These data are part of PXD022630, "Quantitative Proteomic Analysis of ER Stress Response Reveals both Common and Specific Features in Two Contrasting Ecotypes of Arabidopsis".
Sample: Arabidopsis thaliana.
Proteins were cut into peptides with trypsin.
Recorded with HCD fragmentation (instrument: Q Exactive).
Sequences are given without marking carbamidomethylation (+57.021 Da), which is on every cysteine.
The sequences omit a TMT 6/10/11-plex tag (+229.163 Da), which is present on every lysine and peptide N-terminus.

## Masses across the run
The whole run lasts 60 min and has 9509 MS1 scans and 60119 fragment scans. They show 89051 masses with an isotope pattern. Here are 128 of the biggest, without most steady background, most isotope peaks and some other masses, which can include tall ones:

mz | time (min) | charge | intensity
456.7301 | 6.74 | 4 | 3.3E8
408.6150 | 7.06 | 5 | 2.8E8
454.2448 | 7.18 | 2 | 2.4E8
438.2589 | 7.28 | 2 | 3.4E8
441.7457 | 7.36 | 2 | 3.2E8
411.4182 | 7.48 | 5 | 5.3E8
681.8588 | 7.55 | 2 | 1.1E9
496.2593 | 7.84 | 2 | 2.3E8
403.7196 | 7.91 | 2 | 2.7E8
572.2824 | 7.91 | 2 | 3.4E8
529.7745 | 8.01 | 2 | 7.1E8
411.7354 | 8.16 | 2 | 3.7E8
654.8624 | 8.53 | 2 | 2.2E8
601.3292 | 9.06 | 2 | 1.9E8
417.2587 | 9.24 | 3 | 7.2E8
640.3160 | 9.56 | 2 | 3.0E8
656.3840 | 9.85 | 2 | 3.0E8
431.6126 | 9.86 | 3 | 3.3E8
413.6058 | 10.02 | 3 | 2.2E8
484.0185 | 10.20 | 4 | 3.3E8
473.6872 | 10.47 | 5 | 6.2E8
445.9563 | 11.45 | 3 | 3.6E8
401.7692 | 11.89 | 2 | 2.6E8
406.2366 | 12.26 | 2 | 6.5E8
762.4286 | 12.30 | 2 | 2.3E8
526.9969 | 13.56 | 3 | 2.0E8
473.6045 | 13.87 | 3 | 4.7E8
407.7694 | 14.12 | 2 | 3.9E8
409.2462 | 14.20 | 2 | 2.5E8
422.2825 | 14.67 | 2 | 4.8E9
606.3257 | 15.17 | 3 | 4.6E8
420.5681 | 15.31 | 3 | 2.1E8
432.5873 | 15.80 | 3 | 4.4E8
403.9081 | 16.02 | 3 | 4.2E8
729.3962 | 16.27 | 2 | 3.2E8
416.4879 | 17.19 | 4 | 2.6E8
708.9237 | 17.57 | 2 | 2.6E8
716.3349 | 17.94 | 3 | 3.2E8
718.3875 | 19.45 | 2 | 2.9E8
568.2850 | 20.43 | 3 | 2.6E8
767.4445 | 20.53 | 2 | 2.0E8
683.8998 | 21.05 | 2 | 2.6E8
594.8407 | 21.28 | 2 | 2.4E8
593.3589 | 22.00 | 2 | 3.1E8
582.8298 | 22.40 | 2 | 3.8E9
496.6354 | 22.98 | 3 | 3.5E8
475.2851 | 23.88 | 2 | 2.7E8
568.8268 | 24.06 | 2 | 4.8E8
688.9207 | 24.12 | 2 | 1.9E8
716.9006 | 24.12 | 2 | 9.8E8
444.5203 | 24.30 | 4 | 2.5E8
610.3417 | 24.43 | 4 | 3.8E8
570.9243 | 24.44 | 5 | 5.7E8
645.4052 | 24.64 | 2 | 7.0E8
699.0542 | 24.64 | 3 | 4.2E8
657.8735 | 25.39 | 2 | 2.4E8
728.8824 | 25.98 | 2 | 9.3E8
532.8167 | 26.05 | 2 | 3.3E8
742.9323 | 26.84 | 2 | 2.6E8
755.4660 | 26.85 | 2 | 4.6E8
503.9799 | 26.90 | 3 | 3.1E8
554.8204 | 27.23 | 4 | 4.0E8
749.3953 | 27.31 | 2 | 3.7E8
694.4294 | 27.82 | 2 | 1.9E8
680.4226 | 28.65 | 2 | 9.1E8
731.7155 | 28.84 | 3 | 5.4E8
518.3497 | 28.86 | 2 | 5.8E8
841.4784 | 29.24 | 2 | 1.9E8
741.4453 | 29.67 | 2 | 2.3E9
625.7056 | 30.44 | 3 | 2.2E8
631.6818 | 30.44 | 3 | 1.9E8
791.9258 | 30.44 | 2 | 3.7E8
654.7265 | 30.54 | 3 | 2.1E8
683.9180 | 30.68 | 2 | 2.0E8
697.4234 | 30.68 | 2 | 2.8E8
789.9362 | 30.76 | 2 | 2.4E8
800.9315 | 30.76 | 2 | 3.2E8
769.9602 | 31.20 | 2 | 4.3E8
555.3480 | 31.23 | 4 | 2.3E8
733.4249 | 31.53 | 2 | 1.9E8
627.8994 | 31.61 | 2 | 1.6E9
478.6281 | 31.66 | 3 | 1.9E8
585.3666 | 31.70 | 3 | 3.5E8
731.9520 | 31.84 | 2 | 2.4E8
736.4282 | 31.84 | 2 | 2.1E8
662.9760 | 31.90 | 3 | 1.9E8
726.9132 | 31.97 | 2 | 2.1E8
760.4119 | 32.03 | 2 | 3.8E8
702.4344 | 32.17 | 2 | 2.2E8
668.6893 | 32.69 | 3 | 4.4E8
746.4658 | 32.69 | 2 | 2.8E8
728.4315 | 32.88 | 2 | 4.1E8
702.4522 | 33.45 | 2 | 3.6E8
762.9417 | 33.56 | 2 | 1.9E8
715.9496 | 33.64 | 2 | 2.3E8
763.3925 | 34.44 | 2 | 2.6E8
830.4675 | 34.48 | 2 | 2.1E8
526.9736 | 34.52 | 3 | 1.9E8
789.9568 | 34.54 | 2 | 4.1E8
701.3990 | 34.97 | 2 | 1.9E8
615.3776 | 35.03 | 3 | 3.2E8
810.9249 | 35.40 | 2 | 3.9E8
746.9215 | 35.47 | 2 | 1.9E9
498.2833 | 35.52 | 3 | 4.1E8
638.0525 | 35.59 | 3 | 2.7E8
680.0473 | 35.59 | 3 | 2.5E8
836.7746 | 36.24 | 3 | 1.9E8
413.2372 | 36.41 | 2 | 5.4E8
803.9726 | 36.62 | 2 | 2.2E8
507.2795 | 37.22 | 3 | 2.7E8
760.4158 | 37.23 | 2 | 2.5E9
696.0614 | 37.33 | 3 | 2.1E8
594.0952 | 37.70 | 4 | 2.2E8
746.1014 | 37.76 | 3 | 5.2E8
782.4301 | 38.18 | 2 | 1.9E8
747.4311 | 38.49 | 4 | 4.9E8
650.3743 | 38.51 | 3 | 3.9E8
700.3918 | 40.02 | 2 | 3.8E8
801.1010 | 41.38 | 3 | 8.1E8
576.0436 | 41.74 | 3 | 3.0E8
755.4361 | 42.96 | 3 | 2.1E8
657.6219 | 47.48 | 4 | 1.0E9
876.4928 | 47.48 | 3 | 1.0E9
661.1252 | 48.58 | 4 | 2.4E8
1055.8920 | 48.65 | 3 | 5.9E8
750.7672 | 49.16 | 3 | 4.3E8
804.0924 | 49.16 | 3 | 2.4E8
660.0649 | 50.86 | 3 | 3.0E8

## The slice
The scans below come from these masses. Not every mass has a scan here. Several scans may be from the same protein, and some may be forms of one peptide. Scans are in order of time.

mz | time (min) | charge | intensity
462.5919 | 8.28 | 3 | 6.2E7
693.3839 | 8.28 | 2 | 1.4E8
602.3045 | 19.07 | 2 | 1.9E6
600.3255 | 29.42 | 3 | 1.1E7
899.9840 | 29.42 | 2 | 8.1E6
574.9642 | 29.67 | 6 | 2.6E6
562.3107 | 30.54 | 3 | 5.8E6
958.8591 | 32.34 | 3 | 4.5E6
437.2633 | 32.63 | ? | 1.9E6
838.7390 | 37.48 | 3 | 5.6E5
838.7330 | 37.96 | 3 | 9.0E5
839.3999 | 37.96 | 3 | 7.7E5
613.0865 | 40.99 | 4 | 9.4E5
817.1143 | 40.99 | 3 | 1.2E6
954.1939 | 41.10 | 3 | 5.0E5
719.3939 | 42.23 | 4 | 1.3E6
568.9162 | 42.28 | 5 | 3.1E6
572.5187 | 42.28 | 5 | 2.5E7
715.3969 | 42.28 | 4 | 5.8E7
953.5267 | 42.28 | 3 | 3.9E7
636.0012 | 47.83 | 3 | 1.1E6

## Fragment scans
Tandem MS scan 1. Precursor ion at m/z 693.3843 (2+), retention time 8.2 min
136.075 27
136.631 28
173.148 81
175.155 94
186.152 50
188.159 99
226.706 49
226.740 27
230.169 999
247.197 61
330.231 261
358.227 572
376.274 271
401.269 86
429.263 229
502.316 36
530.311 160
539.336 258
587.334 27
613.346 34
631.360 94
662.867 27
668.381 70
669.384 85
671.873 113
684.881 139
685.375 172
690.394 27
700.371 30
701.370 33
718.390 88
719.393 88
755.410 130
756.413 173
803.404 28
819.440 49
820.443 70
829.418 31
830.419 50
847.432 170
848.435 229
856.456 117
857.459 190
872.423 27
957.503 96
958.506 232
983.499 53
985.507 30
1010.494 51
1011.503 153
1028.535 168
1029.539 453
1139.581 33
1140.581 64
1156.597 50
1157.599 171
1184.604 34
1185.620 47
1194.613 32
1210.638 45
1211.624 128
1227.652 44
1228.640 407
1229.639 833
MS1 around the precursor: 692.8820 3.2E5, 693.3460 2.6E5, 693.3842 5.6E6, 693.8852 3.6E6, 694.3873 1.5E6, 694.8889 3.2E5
Sequence: QATTSEYK (prob. 0.99)
Source protein: Serine hydroxymethyltransferase 1, mitochondrial (SHM1, Q9SZJ5)
Explained peaks:
| m/z | ion |
|---|---|
| 136.075 | imm. Y |
| 230.169 | intact tag |
| 330.231 | a1 |
| 358.227 | b1 |
| 376.274 | y1 |
| 401.269 | a2 |
| 429.263 | b2 |
| 502.316 | a3 |
| 530.311 | b3 |
| 539.336 | y2 |
| 613.346 | b4-H2O |
| 631.360 | b4 |
| 668.381 | y3 |
| 690.394 | a5 |
| 701.370 | b5-NH3 |
| 718.390 | b5 |
| 755.410 | y4 |
| 819.440 | a6 |
| 829.418 | b6-H2O |
| 847.432 | b6 |
| 856.456 | y5 |
| 957.503 | y6 |
| 1010.494 | b7 |
| 1028.535 | y7 |

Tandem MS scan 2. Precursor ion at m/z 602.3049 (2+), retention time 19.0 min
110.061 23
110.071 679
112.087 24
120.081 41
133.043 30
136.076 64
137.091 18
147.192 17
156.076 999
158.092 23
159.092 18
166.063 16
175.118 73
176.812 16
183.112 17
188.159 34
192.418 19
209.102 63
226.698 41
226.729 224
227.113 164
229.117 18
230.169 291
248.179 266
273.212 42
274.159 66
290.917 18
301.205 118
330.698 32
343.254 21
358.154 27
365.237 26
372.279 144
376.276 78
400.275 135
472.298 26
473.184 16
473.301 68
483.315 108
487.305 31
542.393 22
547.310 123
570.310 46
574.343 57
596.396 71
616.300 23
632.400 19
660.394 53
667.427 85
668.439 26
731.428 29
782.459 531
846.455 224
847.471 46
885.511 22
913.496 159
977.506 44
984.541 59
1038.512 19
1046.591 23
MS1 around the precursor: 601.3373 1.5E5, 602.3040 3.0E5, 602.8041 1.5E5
Sequence: AVM[Oxidation]LADMAH (prob. 0.99)
Source protein: Serine hydroxymethyltransferase 1, mitochondrial (SHM1, Q9SZJ5) (or a close relative)
Explained peaks:
| m/z | ion |
|---|---|
| 110.071 | imm. H |
| 156.076 | y1 |
| 209.102 | y2-H2O |
| 227.113 | y2 |
| 230.169 | intact tag |
| 273.212 | a1 |
| 301.205 | b1 |
| 358.154 | y3 |
| 372.279 | a2 |
| 400.275 | b2 |
| 473.184 | y4 |
| 483.315 | b3-CH4SO |
| 547.310 | b3 |
| 570.310 | parent-CH4SO^2 |
| 596.396 | b4-CH4SO |
| 632.400 | a4 |
| 660.394 | b4 |
| 667.427 | b5-CH4SO |
| 668.439 | b5-CH4SO isotope |
| 731.428 | b5 |
| 782.459 | b6-CH4SO |
| 846.455 | b6 |
| 847.471 | b6 isotope |
| 913.496 | b7-CH4SO |
| 977.506 | b7 |
| 984.541 | b8-CH4SO |

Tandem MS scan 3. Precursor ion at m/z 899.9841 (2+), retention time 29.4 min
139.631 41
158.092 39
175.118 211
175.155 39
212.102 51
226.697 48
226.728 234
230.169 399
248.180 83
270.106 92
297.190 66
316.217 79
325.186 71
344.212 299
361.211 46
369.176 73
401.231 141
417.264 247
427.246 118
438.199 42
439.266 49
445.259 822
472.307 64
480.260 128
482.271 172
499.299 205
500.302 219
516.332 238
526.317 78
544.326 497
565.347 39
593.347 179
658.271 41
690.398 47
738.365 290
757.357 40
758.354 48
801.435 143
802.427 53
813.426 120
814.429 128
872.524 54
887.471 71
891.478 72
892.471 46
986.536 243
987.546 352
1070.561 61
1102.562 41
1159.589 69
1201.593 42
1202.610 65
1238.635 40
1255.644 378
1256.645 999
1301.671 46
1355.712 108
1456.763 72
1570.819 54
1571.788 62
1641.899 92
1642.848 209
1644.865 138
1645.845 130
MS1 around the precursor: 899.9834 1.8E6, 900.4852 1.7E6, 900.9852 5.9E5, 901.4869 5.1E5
Sequence: NTVPGDVSAMVPGGIR (prob. 0.99)
Source protein: Serine hydroxymethyltransferase 1, mitochondrial (SHM1, Q9SZJ5) (or a close relative)
Explained peaks:
| m/z | ion |
|---|---|
| 158.092 | y1-NH3 |
| 175.118 | y1 |
| 212.102 | internal-PGG |
| 230.169 | intact tag |
| 270.106 | internal-PGD |
| 316.217 | a1 |
| 325.186 | internal-PGGI |
| 344.212 | b1 |
| 369.176 | internal-VPGD |
| 417.264 | a2 |
| 427.246 | b2-H2O |
| 445.259 | b2 |
| 482.271 | y5-NH3 |
| 499.299 | y5 |
| 516.332 | a3 |
| 526.317 | b3-H2O |
| 544.326 | b3 |
| 813.426 | b6 |
| 887.471 | y9 |
| 891.478 | parent-NH3^2 |
| 986.536 | y10 |
| 1070.561 | b9 |
| 1201.593 | b10 |
| 1255.644 | y13 |

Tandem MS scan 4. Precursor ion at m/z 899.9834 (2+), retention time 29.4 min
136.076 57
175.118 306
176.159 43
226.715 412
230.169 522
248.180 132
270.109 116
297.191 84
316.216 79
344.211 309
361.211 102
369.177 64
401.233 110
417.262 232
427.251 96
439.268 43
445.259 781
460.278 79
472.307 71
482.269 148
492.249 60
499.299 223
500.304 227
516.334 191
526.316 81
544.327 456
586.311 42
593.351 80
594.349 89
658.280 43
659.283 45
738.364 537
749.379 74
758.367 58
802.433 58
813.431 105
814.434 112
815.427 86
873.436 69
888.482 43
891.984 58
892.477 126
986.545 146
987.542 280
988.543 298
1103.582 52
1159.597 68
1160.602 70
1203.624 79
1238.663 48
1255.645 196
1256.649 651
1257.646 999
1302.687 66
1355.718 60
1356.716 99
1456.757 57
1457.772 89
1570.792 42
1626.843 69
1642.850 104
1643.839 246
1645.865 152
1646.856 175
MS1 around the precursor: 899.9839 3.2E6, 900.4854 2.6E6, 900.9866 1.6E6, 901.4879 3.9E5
Same precursor as scan 3 and at about the same time. Shared peaks include that scan's b1, b2, b3, b6, y1, y5, y10 and y13.
Sequence: NTVPGDVSAMVPGGIR (prob. 0.90)
Source protein: Serine hydroxymethyltransferase 1, mitochondrial (SHM1, Q9SZJ5) (or a close relative)
Explained peaks:
| m/z | ion |
|---|---|
| 175.118 | y1 |
| 230.169 | intact tag |
| 270.109 | internal-PGD |
| 316.216 | a1 |
| 344.211 | b1 |
| 369.177 | internal-VPGD |
| 417.262 | a2 |
| 427.251 | b2-H2O |
| 445.259 | b2 |
| 482.269 | y5-NH3 |
| 499.299 | y5 |
| 516.334 | a3 |
| 526.316 | b3-H2O |
| 544.327 | b3 |
| 813.431 | b6 |
| 986.545 | y10 |
| 1255.645 | y13 |

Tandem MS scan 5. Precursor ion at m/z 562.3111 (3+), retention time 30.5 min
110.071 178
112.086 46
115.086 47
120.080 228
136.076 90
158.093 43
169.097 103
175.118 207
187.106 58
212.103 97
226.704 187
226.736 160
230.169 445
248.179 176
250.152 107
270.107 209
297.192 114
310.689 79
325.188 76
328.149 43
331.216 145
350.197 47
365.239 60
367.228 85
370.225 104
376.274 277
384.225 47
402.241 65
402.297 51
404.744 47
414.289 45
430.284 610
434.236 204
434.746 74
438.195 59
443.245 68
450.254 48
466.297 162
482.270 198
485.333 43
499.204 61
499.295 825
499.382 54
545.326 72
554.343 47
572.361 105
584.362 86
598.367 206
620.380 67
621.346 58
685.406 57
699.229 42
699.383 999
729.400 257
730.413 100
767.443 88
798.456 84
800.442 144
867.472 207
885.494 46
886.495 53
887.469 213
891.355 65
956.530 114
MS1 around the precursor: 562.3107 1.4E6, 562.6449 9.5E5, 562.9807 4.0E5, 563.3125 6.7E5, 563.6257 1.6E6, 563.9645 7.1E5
Against scan 4, this peptide measures about 114.04 Da lighter. Shared peaks include scan 4's y1 and y5. Moved by the same mass: scan 4's b2 to 331.216 (b1 here), b3 to 430.284 (b2 here), b6 to 699.383 (b5 here).
Sequence: TVPGDVSAMVPGGIR (prob. 0.99)
Source protein: Serine hydroxymethyltransferase 1, mitochondrial (SHM1, Q9SZJ5) (or a close relative)
Explained peaks:
| m/z | ion |
|---|---|
| 112.086 | imm. R-NH3 |
| 158.093 | y1-NH3 |
| 169.097 | internal-VS-H2O |
| 175.118 | y1 |
| 187.106 | internal-VS |
| 212.103 | internal-PGG |
| 230.169 | intact tag |
| 250.152 | y5^2 |
| 270.107 | internal-PGD |
| 325.188 | internal-PGGI |
| 331.216 | b1 |
| 402.241 | y4 |
| 402.297 | a2 |
| 430.284 | b2 |
| 482.270 | y5-NH3 |
| 499.295 | y5 |
| 584.362 | b4 |
| 598.367 | y6 |
| 699.383 | b5 |
| 729.400 | y7 |
| 730.413 | y7 isotope |
| 798.456 | b6 |
| 800.442 | y8 |
| 867.472 | b7-H2O |
| 885.494 | b7 |
| 887.469 | y9 |
| 956.530 | b8 |

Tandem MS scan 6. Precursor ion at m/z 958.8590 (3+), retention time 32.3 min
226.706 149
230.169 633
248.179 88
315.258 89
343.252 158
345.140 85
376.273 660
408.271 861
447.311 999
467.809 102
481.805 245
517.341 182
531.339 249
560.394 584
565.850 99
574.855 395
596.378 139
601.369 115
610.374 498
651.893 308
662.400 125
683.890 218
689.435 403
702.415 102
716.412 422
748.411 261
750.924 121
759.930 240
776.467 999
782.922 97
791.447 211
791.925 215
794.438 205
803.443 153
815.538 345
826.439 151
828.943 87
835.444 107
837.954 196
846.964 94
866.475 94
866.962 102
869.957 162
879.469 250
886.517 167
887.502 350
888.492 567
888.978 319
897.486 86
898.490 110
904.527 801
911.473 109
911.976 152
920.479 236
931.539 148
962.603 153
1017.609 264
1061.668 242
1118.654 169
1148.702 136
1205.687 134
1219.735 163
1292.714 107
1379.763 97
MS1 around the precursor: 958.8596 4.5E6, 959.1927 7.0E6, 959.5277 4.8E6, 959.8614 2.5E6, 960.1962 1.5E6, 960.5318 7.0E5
Sequence: LKDFVSAM[Oxidation]ESSSTIQSEIAK (prob. 0.99)
Source protein: Serine hydroxymethyltransferase 1, mitochondrial (SHM1, Q9SZJ5)
Explained peaks:
| m/z | ion |
|---|---|
| 230.169 | intact tag |
| 315.258 | a1 |
| 343.252 | b1 |
| 345.140 | internal-QSE |
| 376.273 | y1 |
| 408.271 | b3^2 |
| 447.311 | y2 |
| 481.805 | b4^2 |
| 531.339 | b5^2 |
| 560.394 | y3 |
| 565.850 | b6-H2O^2 |
| 574.855 | b6^2 |
| 601.369 | b7-H2O^2 |
| 610.374 | b7^2 |
| 683.890 | b8^2 |
| 689.435 | y4 |
| 748.411 | b9^2 |
| 776.467 | y5 |
| 782.922 | b10-H2O^2 |
| 791.925 | b10^2 |
| 815.538 | b3 |
| 826.439 | b11-H2O^2 |
| 835.444 | b11^2 |
| 869.957 | b12-H2O^2 |
| 886.517 | y6-H2O |
| 887.502 | y6-NH3 |
| 904.527 | y6 |
| 920.479 | b13-H2O^2 |
| 962.603 | b4 |
| 1017.609 | y7 |
| 1061.668 | b5 |
| 1118.654 | y8 |
| 1148.702 | b6 |
| 1205.687 | y9 |
| 1219.735 | b7 |
| 1292.714 | y10 |

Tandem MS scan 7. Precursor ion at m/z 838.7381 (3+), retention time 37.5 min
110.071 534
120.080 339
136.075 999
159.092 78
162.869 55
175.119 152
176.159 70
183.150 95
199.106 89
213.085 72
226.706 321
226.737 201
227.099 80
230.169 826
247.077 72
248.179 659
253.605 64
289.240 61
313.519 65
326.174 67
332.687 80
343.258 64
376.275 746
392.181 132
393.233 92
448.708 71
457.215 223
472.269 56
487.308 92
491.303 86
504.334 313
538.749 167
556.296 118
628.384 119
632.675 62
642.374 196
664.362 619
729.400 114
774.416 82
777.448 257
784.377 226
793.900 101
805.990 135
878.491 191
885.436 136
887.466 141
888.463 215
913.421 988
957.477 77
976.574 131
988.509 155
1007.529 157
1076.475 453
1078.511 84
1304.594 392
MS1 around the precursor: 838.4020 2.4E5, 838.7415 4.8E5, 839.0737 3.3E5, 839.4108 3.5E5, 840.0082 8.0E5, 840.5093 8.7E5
Sequence: YYGGNEYIDMAETLCQK isolated at M+1 (prob. 0.99)
Source protein: Serine hydroxymethyltransferase 1, mitochondrial (SHM1, Q9SZJ5) (or a close relative)
Explained peaks:
| m/z | ion |
|---|---|
| 136.075 | imm. Y |
| 230.169 | intact tag |
| 247.077 | internal-DM |
| 332.687 | y3^2 |
| 376.275 | y1 |
| 392.181 | internal-YID |
| 393.233 | b1 |
| 487.308 | y2-NH3 |
| 504.334 | y2 |
| 556.296 | b2 |
| 664.362 | y3 |
| 777.448 | y4 |
| 784.377 | b5 |
| 878.491 | y5 |
| 885.436 | a6 |
| 913.421 | b6 |
| 1007.529 | y6 |
| 1076.475 | b7 |
| 1304.594 | b9 |

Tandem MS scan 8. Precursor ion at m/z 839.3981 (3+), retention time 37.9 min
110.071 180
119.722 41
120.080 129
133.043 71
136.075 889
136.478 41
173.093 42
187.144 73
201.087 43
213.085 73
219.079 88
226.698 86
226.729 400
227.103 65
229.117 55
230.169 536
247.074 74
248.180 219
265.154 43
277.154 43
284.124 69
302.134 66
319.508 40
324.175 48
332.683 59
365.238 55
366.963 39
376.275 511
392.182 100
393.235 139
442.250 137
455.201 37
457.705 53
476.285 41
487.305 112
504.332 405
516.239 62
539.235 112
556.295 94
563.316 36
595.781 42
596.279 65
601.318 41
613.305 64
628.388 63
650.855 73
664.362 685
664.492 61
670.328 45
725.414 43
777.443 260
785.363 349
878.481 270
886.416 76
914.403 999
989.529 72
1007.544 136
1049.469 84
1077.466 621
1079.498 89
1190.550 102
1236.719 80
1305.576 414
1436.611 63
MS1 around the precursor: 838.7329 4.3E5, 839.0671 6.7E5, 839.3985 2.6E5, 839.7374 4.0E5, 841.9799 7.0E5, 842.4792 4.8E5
Sequence: YYGGN[Deamidated]EYIDMAETLCQK isolated at M+2 (prob. 0.90)
Source protein: Serine hydroxymethyltransferase 1, mitochondrial (SHM1, Q9SZJ5) (or a close relative)
Explained peaks:
| m/z | ion |
|---|---|
| 133.043 | imm. C(cam) |
| 136.075 | imm. Y |
| 173.093 | internal-AE-CO |
| 201.087 | internal-AE |
| 219.079 | internal-DM-CO |
| 229.117 | internal-ID |
| 230.169 | intact tag |
| 247.074 | internal-DM |
| 277.154 | internal-YI |
| 284.124 | internal-AET-H2O |
| 302.134 | internal-AET |
| 324.175 | y3-NH3^2 |
| 332.683 | y3^2 |
| 365.238 | a1 |
| 376.275 | y1 |
| 392.182 | internal-YID |
| 393.235 | b1 |
| 487.305 | y2-NH3 |
| 504.332 | y2 |
| 556.295 | b2 |
| 613.305 | b3 |
| 664.362 | y3 |
| 670.328 | b4 |
| 777.443 | y4 |
| 785.363 | b5 |
| 878.481 | y5 |
| 886.416 | a6 |
| 914.403 | b6 |
| 989.529 | y6-H2O |
| 1007.544 | y6 |
| 1049.469 | a7 |
| 1077.466 | b7 |
| 1190.550 | b8 |
| 1305.576 | b9 |
| 1436.611 | b10 |

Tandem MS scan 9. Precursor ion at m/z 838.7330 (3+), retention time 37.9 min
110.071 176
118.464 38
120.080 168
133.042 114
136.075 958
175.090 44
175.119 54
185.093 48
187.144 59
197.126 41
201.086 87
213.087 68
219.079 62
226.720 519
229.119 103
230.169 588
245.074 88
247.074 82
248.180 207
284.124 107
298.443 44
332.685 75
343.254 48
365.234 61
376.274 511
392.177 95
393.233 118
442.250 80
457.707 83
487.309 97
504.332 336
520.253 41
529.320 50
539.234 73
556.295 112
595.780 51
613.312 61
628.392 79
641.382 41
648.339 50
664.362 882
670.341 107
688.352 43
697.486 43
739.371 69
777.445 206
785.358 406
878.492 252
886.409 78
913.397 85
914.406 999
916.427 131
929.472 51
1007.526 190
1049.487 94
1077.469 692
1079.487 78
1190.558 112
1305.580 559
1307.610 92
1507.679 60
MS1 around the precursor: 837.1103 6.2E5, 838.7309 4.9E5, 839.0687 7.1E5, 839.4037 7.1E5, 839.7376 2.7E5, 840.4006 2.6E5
Sequence: YYGGN[Deamidated]EYIDMAETLCQK (prob. 0.99)
Source protein: Serine hydroxymethyltransferase 1, mitochondrial (SHM1, Q9SZJ5) (or a close relative)
Explained peaks:
| m/z | ion |
|---|---|
| 133.042 | imm. C(cam) |
| 136.075 | imm. Y |
| 201.086 | internal-AE |
| 219.079 | internal-DM-CO |
| 229.119 | internal-ID |
| 230.169 | intact tag |
| 245.074 | internal-N[Deamidated]E |
| 247.074 | internal-DM |
| 332.685 | y3^2 |
| 365.234 | a1 |
| 376.274 | y1 |
| 392.177 | internal-YID |
| 393.233 | b1 |
| 487.309 | y2-NH3 |
| 504.332 | y2 |
| 556.295 | b2 |
| 613.312 | b3 |
| 664.362 | y3 |
| 670.341 | b4 |
| 777.445 | y4 |
| 785.358 | b5 |
| 878.492 | y5 |
| 886.409 | a6 |
| 914.406 | b6 |
| 1007.526 | y6 |
| 1049.487 | a7 |
| 1077.469 | b7 |
| 1190.558 | b8 |
| 1305.580 | b9 |
| 1307.610 | y9-NH3 |

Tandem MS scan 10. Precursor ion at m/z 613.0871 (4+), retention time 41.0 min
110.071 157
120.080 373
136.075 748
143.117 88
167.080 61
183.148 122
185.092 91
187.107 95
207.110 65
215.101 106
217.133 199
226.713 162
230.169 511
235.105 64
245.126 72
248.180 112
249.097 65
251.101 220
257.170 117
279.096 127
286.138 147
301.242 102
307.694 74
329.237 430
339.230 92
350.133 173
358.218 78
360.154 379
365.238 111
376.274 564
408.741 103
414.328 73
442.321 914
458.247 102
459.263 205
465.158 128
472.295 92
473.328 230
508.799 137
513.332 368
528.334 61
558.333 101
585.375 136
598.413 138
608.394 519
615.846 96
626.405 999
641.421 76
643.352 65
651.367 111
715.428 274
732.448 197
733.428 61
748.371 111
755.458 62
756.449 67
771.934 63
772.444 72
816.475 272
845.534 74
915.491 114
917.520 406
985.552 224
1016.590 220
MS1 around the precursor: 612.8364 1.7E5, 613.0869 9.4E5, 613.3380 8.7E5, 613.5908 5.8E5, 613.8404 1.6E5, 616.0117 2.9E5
Sequence: VIPSPFDYADVVTTTTHK (prob. 0.99)
Source protein: Serine hydroxymethyltransferase 1, mitochondrial (SHM1, Q9SZJ5)
Explained peaks:
| m/z | ion |
|---|---|
| 110.071 | imm. H |
| 120.080 | imm. F |
| 136.075 | imm. Y |
| 167.080 | internal-PS-H2O |
| 185.092 | internal-PS |
| 187.107 | internal-DV-CO |
| 207.110 | internal-YA-CO |
| 215.101 | internal-DV |
| 217.133 | internal-PF-CO |
| 230.169 | intact tag |
| 235.105 | internal-YA |
| 245.126 | internal-PF |
| 251.101 | internal-DY-CO |
| 257.170 | y2^2 |
| 279.096 | internal-DY |
| 286.138 | internal-ADV |
| 301.242 | a1 |
| 307.694 | y3^2 |
| 329.237 | b1 |
| 350.133 | internal-DYA |
| 358.218 | y4^2 |
| 360.154 | internal-PFD |
| 376.274 | y1 |
| 408.741 | y5^2 |
| 414.328 | a2 |
| 442.321 | b2 |
| 459.263 | y6^2 |
| 465.158 | internal-DYAD |
| 508.799 | y7^2 |
| 513.332 | y2 |
| 558.333 | y8^2 |
| 598.413 | a4 |
| 608.394 | b4-H2O |
| 615.846 | y9^2 |
| 626.405 | b4 |
| 651.367 | y10^2 |
| 715.428 | y4 |
| 816.475 | y5 |
| 917.520 | y6 |
| 985.552 | b7 |
| 1016.590 | y7 |

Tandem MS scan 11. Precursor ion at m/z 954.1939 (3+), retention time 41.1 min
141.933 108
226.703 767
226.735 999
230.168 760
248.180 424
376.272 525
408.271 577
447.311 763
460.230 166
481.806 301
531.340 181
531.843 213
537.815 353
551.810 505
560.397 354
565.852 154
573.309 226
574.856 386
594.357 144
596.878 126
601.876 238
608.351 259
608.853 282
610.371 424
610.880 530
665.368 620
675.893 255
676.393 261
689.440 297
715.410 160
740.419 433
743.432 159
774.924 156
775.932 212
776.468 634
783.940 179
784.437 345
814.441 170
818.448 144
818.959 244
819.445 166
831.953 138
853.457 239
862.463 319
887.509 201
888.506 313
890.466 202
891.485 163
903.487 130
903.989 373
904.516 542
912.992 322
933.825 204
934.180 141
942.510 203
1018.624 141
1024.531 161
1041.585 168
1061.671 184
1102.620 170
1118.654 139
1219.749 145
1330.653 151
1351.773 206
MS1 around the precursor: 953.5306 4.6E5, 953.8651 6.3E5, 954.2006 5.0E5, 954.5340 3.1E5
Sequence: LKDFVSAMESSSTIQSEIAK isolated at M+2 (prob. 0.99)
Source protein: Serine hydroxymethyltransferase 1, mitochondrial (SHM1, Q9SZJ5)
Explained peaks:
| m/z | ion |
|---|---|
| 230.168 | intact tag |
| 376.272 | y1 |
| 408.271 | b3^2 |
| 447.311 | y2 |
| 481.806 | b4^2 |
| 531.340 | b5^2 |
| 531.843 | b5^2 isotope |
| 560.397 | y3 |
| 565.852 | b6-H2O^2 |
| 574.856 | b6^2 |
| 610.371 | b7^2 |
| 610.880 | b7^2 isotope |
| 675.893 | b8^2 |
| 676.393 | b8^2 isotope |
| 689.440 | y4 |
| 740.419 | b9^2 |
| 774.924 | b10-H2O^2 |
| 776.468 | y5 |
| 783.940 | b10^2 |
| 784.437 | b10^2 isotope |
| 818.448 | b11-H2O^2 |
| 818.959 | b11-H2O^2 isotope |
| 862.463 | b12-NH3^2 |
| 887.509 | y6-NH3 |
| 888.506 | y6-NH3 isotope |
| 904.516 | y6 |
| 1061.671 | b5 |
| 1118.654 | y8 |
| 1219.749 | b7 |

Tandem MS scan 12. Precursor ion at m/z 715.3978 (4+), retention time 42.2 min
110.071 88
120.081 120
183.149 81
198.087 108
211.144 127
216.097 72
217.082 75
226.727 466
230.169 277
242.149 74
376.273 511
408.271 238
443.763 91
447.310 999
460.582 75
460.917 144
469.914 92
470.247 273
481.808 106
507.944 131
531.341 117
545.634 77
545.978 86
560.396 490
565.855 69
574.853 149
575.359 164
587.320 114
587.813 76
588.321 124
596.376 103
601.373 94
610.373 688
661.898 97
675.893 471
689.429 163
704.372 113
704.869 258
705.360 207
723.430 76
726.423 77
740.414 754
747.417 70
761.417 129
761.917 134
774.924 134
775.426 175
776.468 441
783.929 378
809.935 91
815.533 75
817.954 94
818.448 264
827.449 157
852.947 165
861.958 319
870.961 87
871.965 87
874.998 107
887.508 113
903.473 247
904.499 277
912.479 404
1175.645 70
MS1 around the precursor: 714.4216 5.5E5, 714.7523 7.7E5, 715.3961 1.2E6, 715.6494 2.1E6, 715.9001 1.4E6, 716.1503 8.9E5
Relative to scan 6, this peptide measures about 15.99 Da lighter. Recurring here: scan 6's b5^2, b6^2, b7^2, y1, y2, y3, y4 and y5. Moved by the same mass, divided by the ion's charge: that scan's b8^2 to 675.893, b9^2 to 740.414, b10^2 to 783.929, b11^2 to 827.449.
Sequence: LKDFVSAMESSSTIQSEIAK (prob. 0.99)
Source protein: Serine hydroxymethyltransferase 1, mitochondrial (SHM1, Q9SZJ5)
Explained peaks:
| m/z | ion |
|---|---|
| 120.081 | imm. F |
| 198.087 | internal-QS-H2O |
| 216.097 | internal-QS |
| 217.082 | internal-ES |
| 230.169 | intact tag |
| 242.149 | internal-IQ |
| 376.273 | y1 |
| 408.271 | b3^2 |
| 443.763 | y6-H2O^2 |
| 447.310 | y2 |
| 481.808 | b4^2 |
| 531.341 | b5^2 |
| 560.396 | y3 |
| 565.855 | b6-H2O^2 |
| 574.853 | b6^2 |
| 575.359 | b6^2 isotope |
| 601.373 | b7-H2O^2 |
| 610.373 | b7^2 |
| 675.893 | b8^2 |
| 689.429 | y4 |
| 740.414 | b9^2 |
| 774.924 | b10-H2O^2 |
| 775.426 | b10-H2O^2 isotope |
| 776.468 | y5 |
| 783.929 | b10^2 |
| 815.533 | b3 |
| 818.448 | b11-H2O^2 |
| 827.449 | b11^2 |
| 861.958 | b12-H2O^2 |
| 870.961 | b12^2 |
| 912.479 | b13-H2O^2 |

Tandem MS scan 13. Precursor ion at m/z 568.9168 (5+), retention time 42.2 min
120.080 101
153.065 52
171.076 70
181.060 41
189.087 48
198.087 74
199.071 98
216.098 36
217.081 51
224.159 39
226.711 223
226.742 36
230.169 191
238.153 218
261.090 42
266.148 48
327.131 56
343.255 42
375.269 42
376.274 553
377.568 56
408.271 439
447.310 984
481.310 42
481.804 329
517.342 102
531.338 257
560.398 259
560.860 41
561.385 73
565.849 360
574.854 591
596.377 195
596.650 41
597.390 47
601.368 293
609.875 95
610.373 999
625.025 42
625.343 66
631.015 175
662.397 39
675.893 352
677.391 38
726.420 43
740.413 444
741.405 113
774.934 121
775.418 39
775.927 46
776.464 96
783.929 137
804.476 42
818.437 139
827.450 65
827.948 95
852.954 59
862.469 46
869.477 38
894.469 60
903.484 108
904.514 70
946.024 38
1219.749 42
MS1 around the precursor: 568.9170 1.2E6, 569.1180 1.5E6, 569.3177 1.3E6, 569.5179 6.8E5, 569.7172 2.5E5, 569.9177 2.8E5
Sequence: unknown

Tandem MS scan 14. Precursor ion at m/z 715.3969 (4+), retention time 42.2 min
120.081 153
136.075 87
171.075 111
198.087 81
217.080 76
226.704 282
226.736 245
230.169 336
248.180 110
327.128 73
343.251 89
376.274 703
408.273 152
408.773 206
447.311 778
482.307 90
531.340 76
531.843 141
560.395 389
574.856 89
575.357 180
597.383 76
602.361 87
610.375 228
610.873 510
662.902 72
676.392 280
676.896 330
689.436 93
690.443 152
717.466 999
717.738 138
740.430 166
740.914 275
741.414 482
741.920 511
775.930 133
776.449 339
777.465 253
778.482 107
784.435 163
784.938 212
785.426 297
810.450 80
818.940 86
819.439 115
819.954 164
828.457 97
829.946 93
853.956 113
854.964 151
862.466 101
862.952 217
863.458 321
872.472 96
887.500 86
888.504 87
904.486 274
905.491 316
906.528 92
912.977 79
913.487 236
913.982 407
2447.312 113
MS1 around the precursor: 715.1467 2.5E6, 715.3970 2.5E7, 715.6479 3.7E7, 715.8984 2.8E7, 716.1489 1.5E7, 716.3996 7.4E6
Same precursor as scan 12 and at about the same time. Shared peaks include that scan's b3^2, b5^2, b6^2, b7^2, y1, y2, y3 and y4.
Sequence: LKDFVSAMESSSTIQSEIAK (prob. 0.99)
Source protein: Serine hydroxymethyltransferase 1, mitochondrial (SHM1, Q9SZJ5)
Explained peaks:
| m/z | ion |
|---|---|
| 120.081 | imm. F |
| 230.169 | intact tag |
| 343.251 | b1 |
| 376.274 | y1 |
| 408.273 | b3^2 |
| 447.311 | y2 |
| 531.340 | b5^2 |
| 560.395 | y3 |
| 574.856 | b6^2 |
| 610.375 | b7^2 |
| 689.436 | y4 |
| 818.940 | b11-NH3^2 |
| 819.439 | b11-NH3^2 isotope |
| 819.954 | b11-NH3^2 2nd isotope |
| 887.500 | y6-NH3 |
| 888.504 | y6-NH3 isotope |
| 912.977 | b13-NH3^2 |

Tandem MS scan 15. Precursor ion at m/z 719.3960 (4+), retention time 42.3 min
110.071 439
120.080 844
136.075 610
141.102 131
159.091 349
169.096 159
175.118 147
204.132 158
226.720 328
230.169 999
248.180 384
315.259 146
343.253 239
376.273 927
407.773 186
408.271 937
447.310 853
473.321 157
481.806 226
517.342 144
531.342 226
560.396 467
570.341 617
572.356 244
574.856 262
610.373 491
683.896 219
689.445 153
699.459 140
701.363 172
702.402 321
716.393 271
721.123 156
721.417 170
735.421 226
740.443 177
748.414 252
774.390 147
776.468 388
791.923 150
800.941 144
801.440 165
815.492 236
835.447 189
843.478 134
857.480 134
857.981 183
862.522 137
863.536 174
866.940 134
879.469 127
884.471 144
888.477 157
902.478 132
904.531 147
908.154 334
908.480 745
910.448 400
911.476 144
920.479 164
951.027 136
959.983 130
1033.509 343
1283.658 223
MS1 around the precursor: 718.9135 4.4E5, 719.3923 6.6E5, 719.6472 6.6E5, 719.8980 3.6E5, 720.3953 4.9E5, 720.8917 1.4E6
Same neutral mass as scan 6, in a different charge state, but 10 min later. The peaks in common include scan 6's b10^2, b11^2, y1, y2, y3, y4, y5 and y6.
Sequence: LKDFVSAM[Oxidation]ESSSTIQSEIAK (prob. 0.99)
Source protein: Serine hydroxymethyltransferase 1, mitochondrial (SHM1, Q9SZJ5)
Explained peaks:
| m/z | ion |
|---|---|
| 120.080 | imm. F |
| 230.169 | intact tag |
| 315.259 | a1 |
| 343.253 | b1 |
| 376.273 | y1 |
| 408.271 | b3^2 |
| 447.310 | y2 |
| 481.806 | b4^2 |
| 531.342 | b5^2 |
| 560.396 | y3 |
| 574.856 | b6^2 |
| 610.373 | b7^2 |
| 683.896 | b8^2 |
| 689.445 | y4 |
| 748.414 | b9^2 |
| 776.468 | y5 |
| 791.923 | b10^2 |
| 835.447 | b11^2 |
| 904.531 | y6 |
| 920.479 | b13-H2O^2 |

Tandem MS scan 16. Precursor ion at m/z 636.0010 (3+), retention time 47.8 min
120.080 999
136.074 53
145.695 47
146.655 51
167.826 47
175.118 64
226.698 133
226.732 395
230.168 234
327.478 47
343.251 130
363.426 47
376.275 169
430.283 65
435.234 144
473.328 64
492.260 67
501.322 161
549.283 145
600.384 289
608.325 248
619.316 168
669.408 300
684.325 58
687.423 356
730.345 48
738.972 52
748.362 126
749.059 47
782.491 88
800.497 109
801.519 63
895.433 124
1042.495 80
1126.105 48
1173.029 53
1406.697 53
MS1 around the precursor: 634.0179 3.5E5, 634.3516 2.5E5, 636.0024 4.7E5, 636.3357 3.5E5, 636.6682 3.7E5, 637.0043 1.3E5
Sequence: ISAVSIFFETM[Oxidation]PYR (prob. 0.99)
Source protein: Serine hydroxymethyltransferase 1, mitochondrial (SHM1, Q9SZJ5) (or a close relative)
Explained peaks:
| m/z | ion |
|---|---|
| 120.080 | imm. F |
| 136.074 | imm. Y |
| 175.118 | y1 |
| 230.168 | intact tag |
| 343.251 | b1 |
| 430.283 | b2 |
| 435.234 | y3 |
| 473.328 | a3 |
| 501.322 | b3 |
| 600.384 | b4 |
| 619.316 | y5-CH4SO |
| 669.408 | b5-H2O |
| 687.423 | b5 |
| 730.345 | y12-NH3^2 |
| 748.362 | y6-CH4SO |
| 782.491 | b6-H2O |
| 800.497 | b6 |
| 895.433 | y7-CH4SO |
| 1042.495 | y8-CH4SO |

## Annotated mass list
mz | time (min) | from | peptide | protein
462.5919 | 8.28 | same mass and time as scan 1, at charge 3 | QATTSEYK | SHM1
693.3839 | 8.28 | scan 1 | QATTSEYK | SHM1
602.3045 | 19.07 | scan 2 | AVM[Oxidation]LADMAH | SHM1 (or a close relative)
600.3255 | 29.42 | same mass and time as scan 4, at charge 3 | NTVPGDVSAMVPGGIR | SHM1 (or a close relative)
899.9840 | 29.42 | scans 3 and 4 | NTVPGDVSAMVPGGIR | SHM1 (or a close relative)
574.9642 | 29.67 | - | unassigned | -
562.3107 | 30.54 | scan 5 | TVPGDVSAMVPGGIR | SHM1 (or a close relative)
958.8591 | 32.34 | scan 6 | LKDFVSAM[Oxidation]ESSSTIQSEIAK | SHM1
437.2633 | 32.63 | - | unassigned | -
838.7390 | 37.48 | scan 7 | YYGGNEYIDMAETLCQK isolated at M+1 | SHM1 (or a close relative)
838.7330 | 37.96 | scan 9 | YYGGN[Deamidated]EYIDMAETLCQK | SHM1 (or a close relative)
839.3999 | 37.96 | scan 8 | YYGGN[Deamidated]EYIDMAETLCQK isolated at M+2 | SHM1 (or a close relative)
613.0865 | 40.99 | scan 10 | VIPSPFDYADVVTTTTHK | SHM1
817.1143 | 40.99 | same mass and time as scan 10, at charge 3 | VIPSPFDYADVVTTTTHK | SHM1
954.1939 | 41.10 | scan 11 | LKDFVSAMESSSTIQSEIAK isolated at M+2 | SHM1
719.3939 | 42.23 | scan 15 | LKDFVSAM[Oxidation]ESSSTIQSEIAK | SHM1
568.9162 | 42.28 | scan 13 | unassigned | -
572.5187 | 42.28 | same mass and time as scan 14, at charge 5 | LKDFVSAMESSSTIQSEIAK | SHM1
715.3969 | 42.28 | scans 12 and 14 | LKDFVSAMESSSTIQSEIAK | SHM1
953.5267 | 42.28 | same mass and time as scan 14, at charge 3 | LKDFVSAMESSSTIQSEIAK | SHM1
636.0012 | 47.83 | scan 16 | ISAVSIFFETM[Oxidation]PYR | SHM1 (or a close relative)

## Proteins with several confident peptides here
- Scans 1, 2, 3, 4, 5, 6, 7, 8, 9, 10, 11, 12, 14, 15 and 16: 8 peptides of Serine hydroxymethyltransferase 1, mitochondrial (SHM1, Q9SZJ5). These scans cover residues 111-127, 189-202, 252-260, 269-286, 346-353, 415-430 and 472-491 of its 517 residues. 5 of the peptides could also come from a close relative.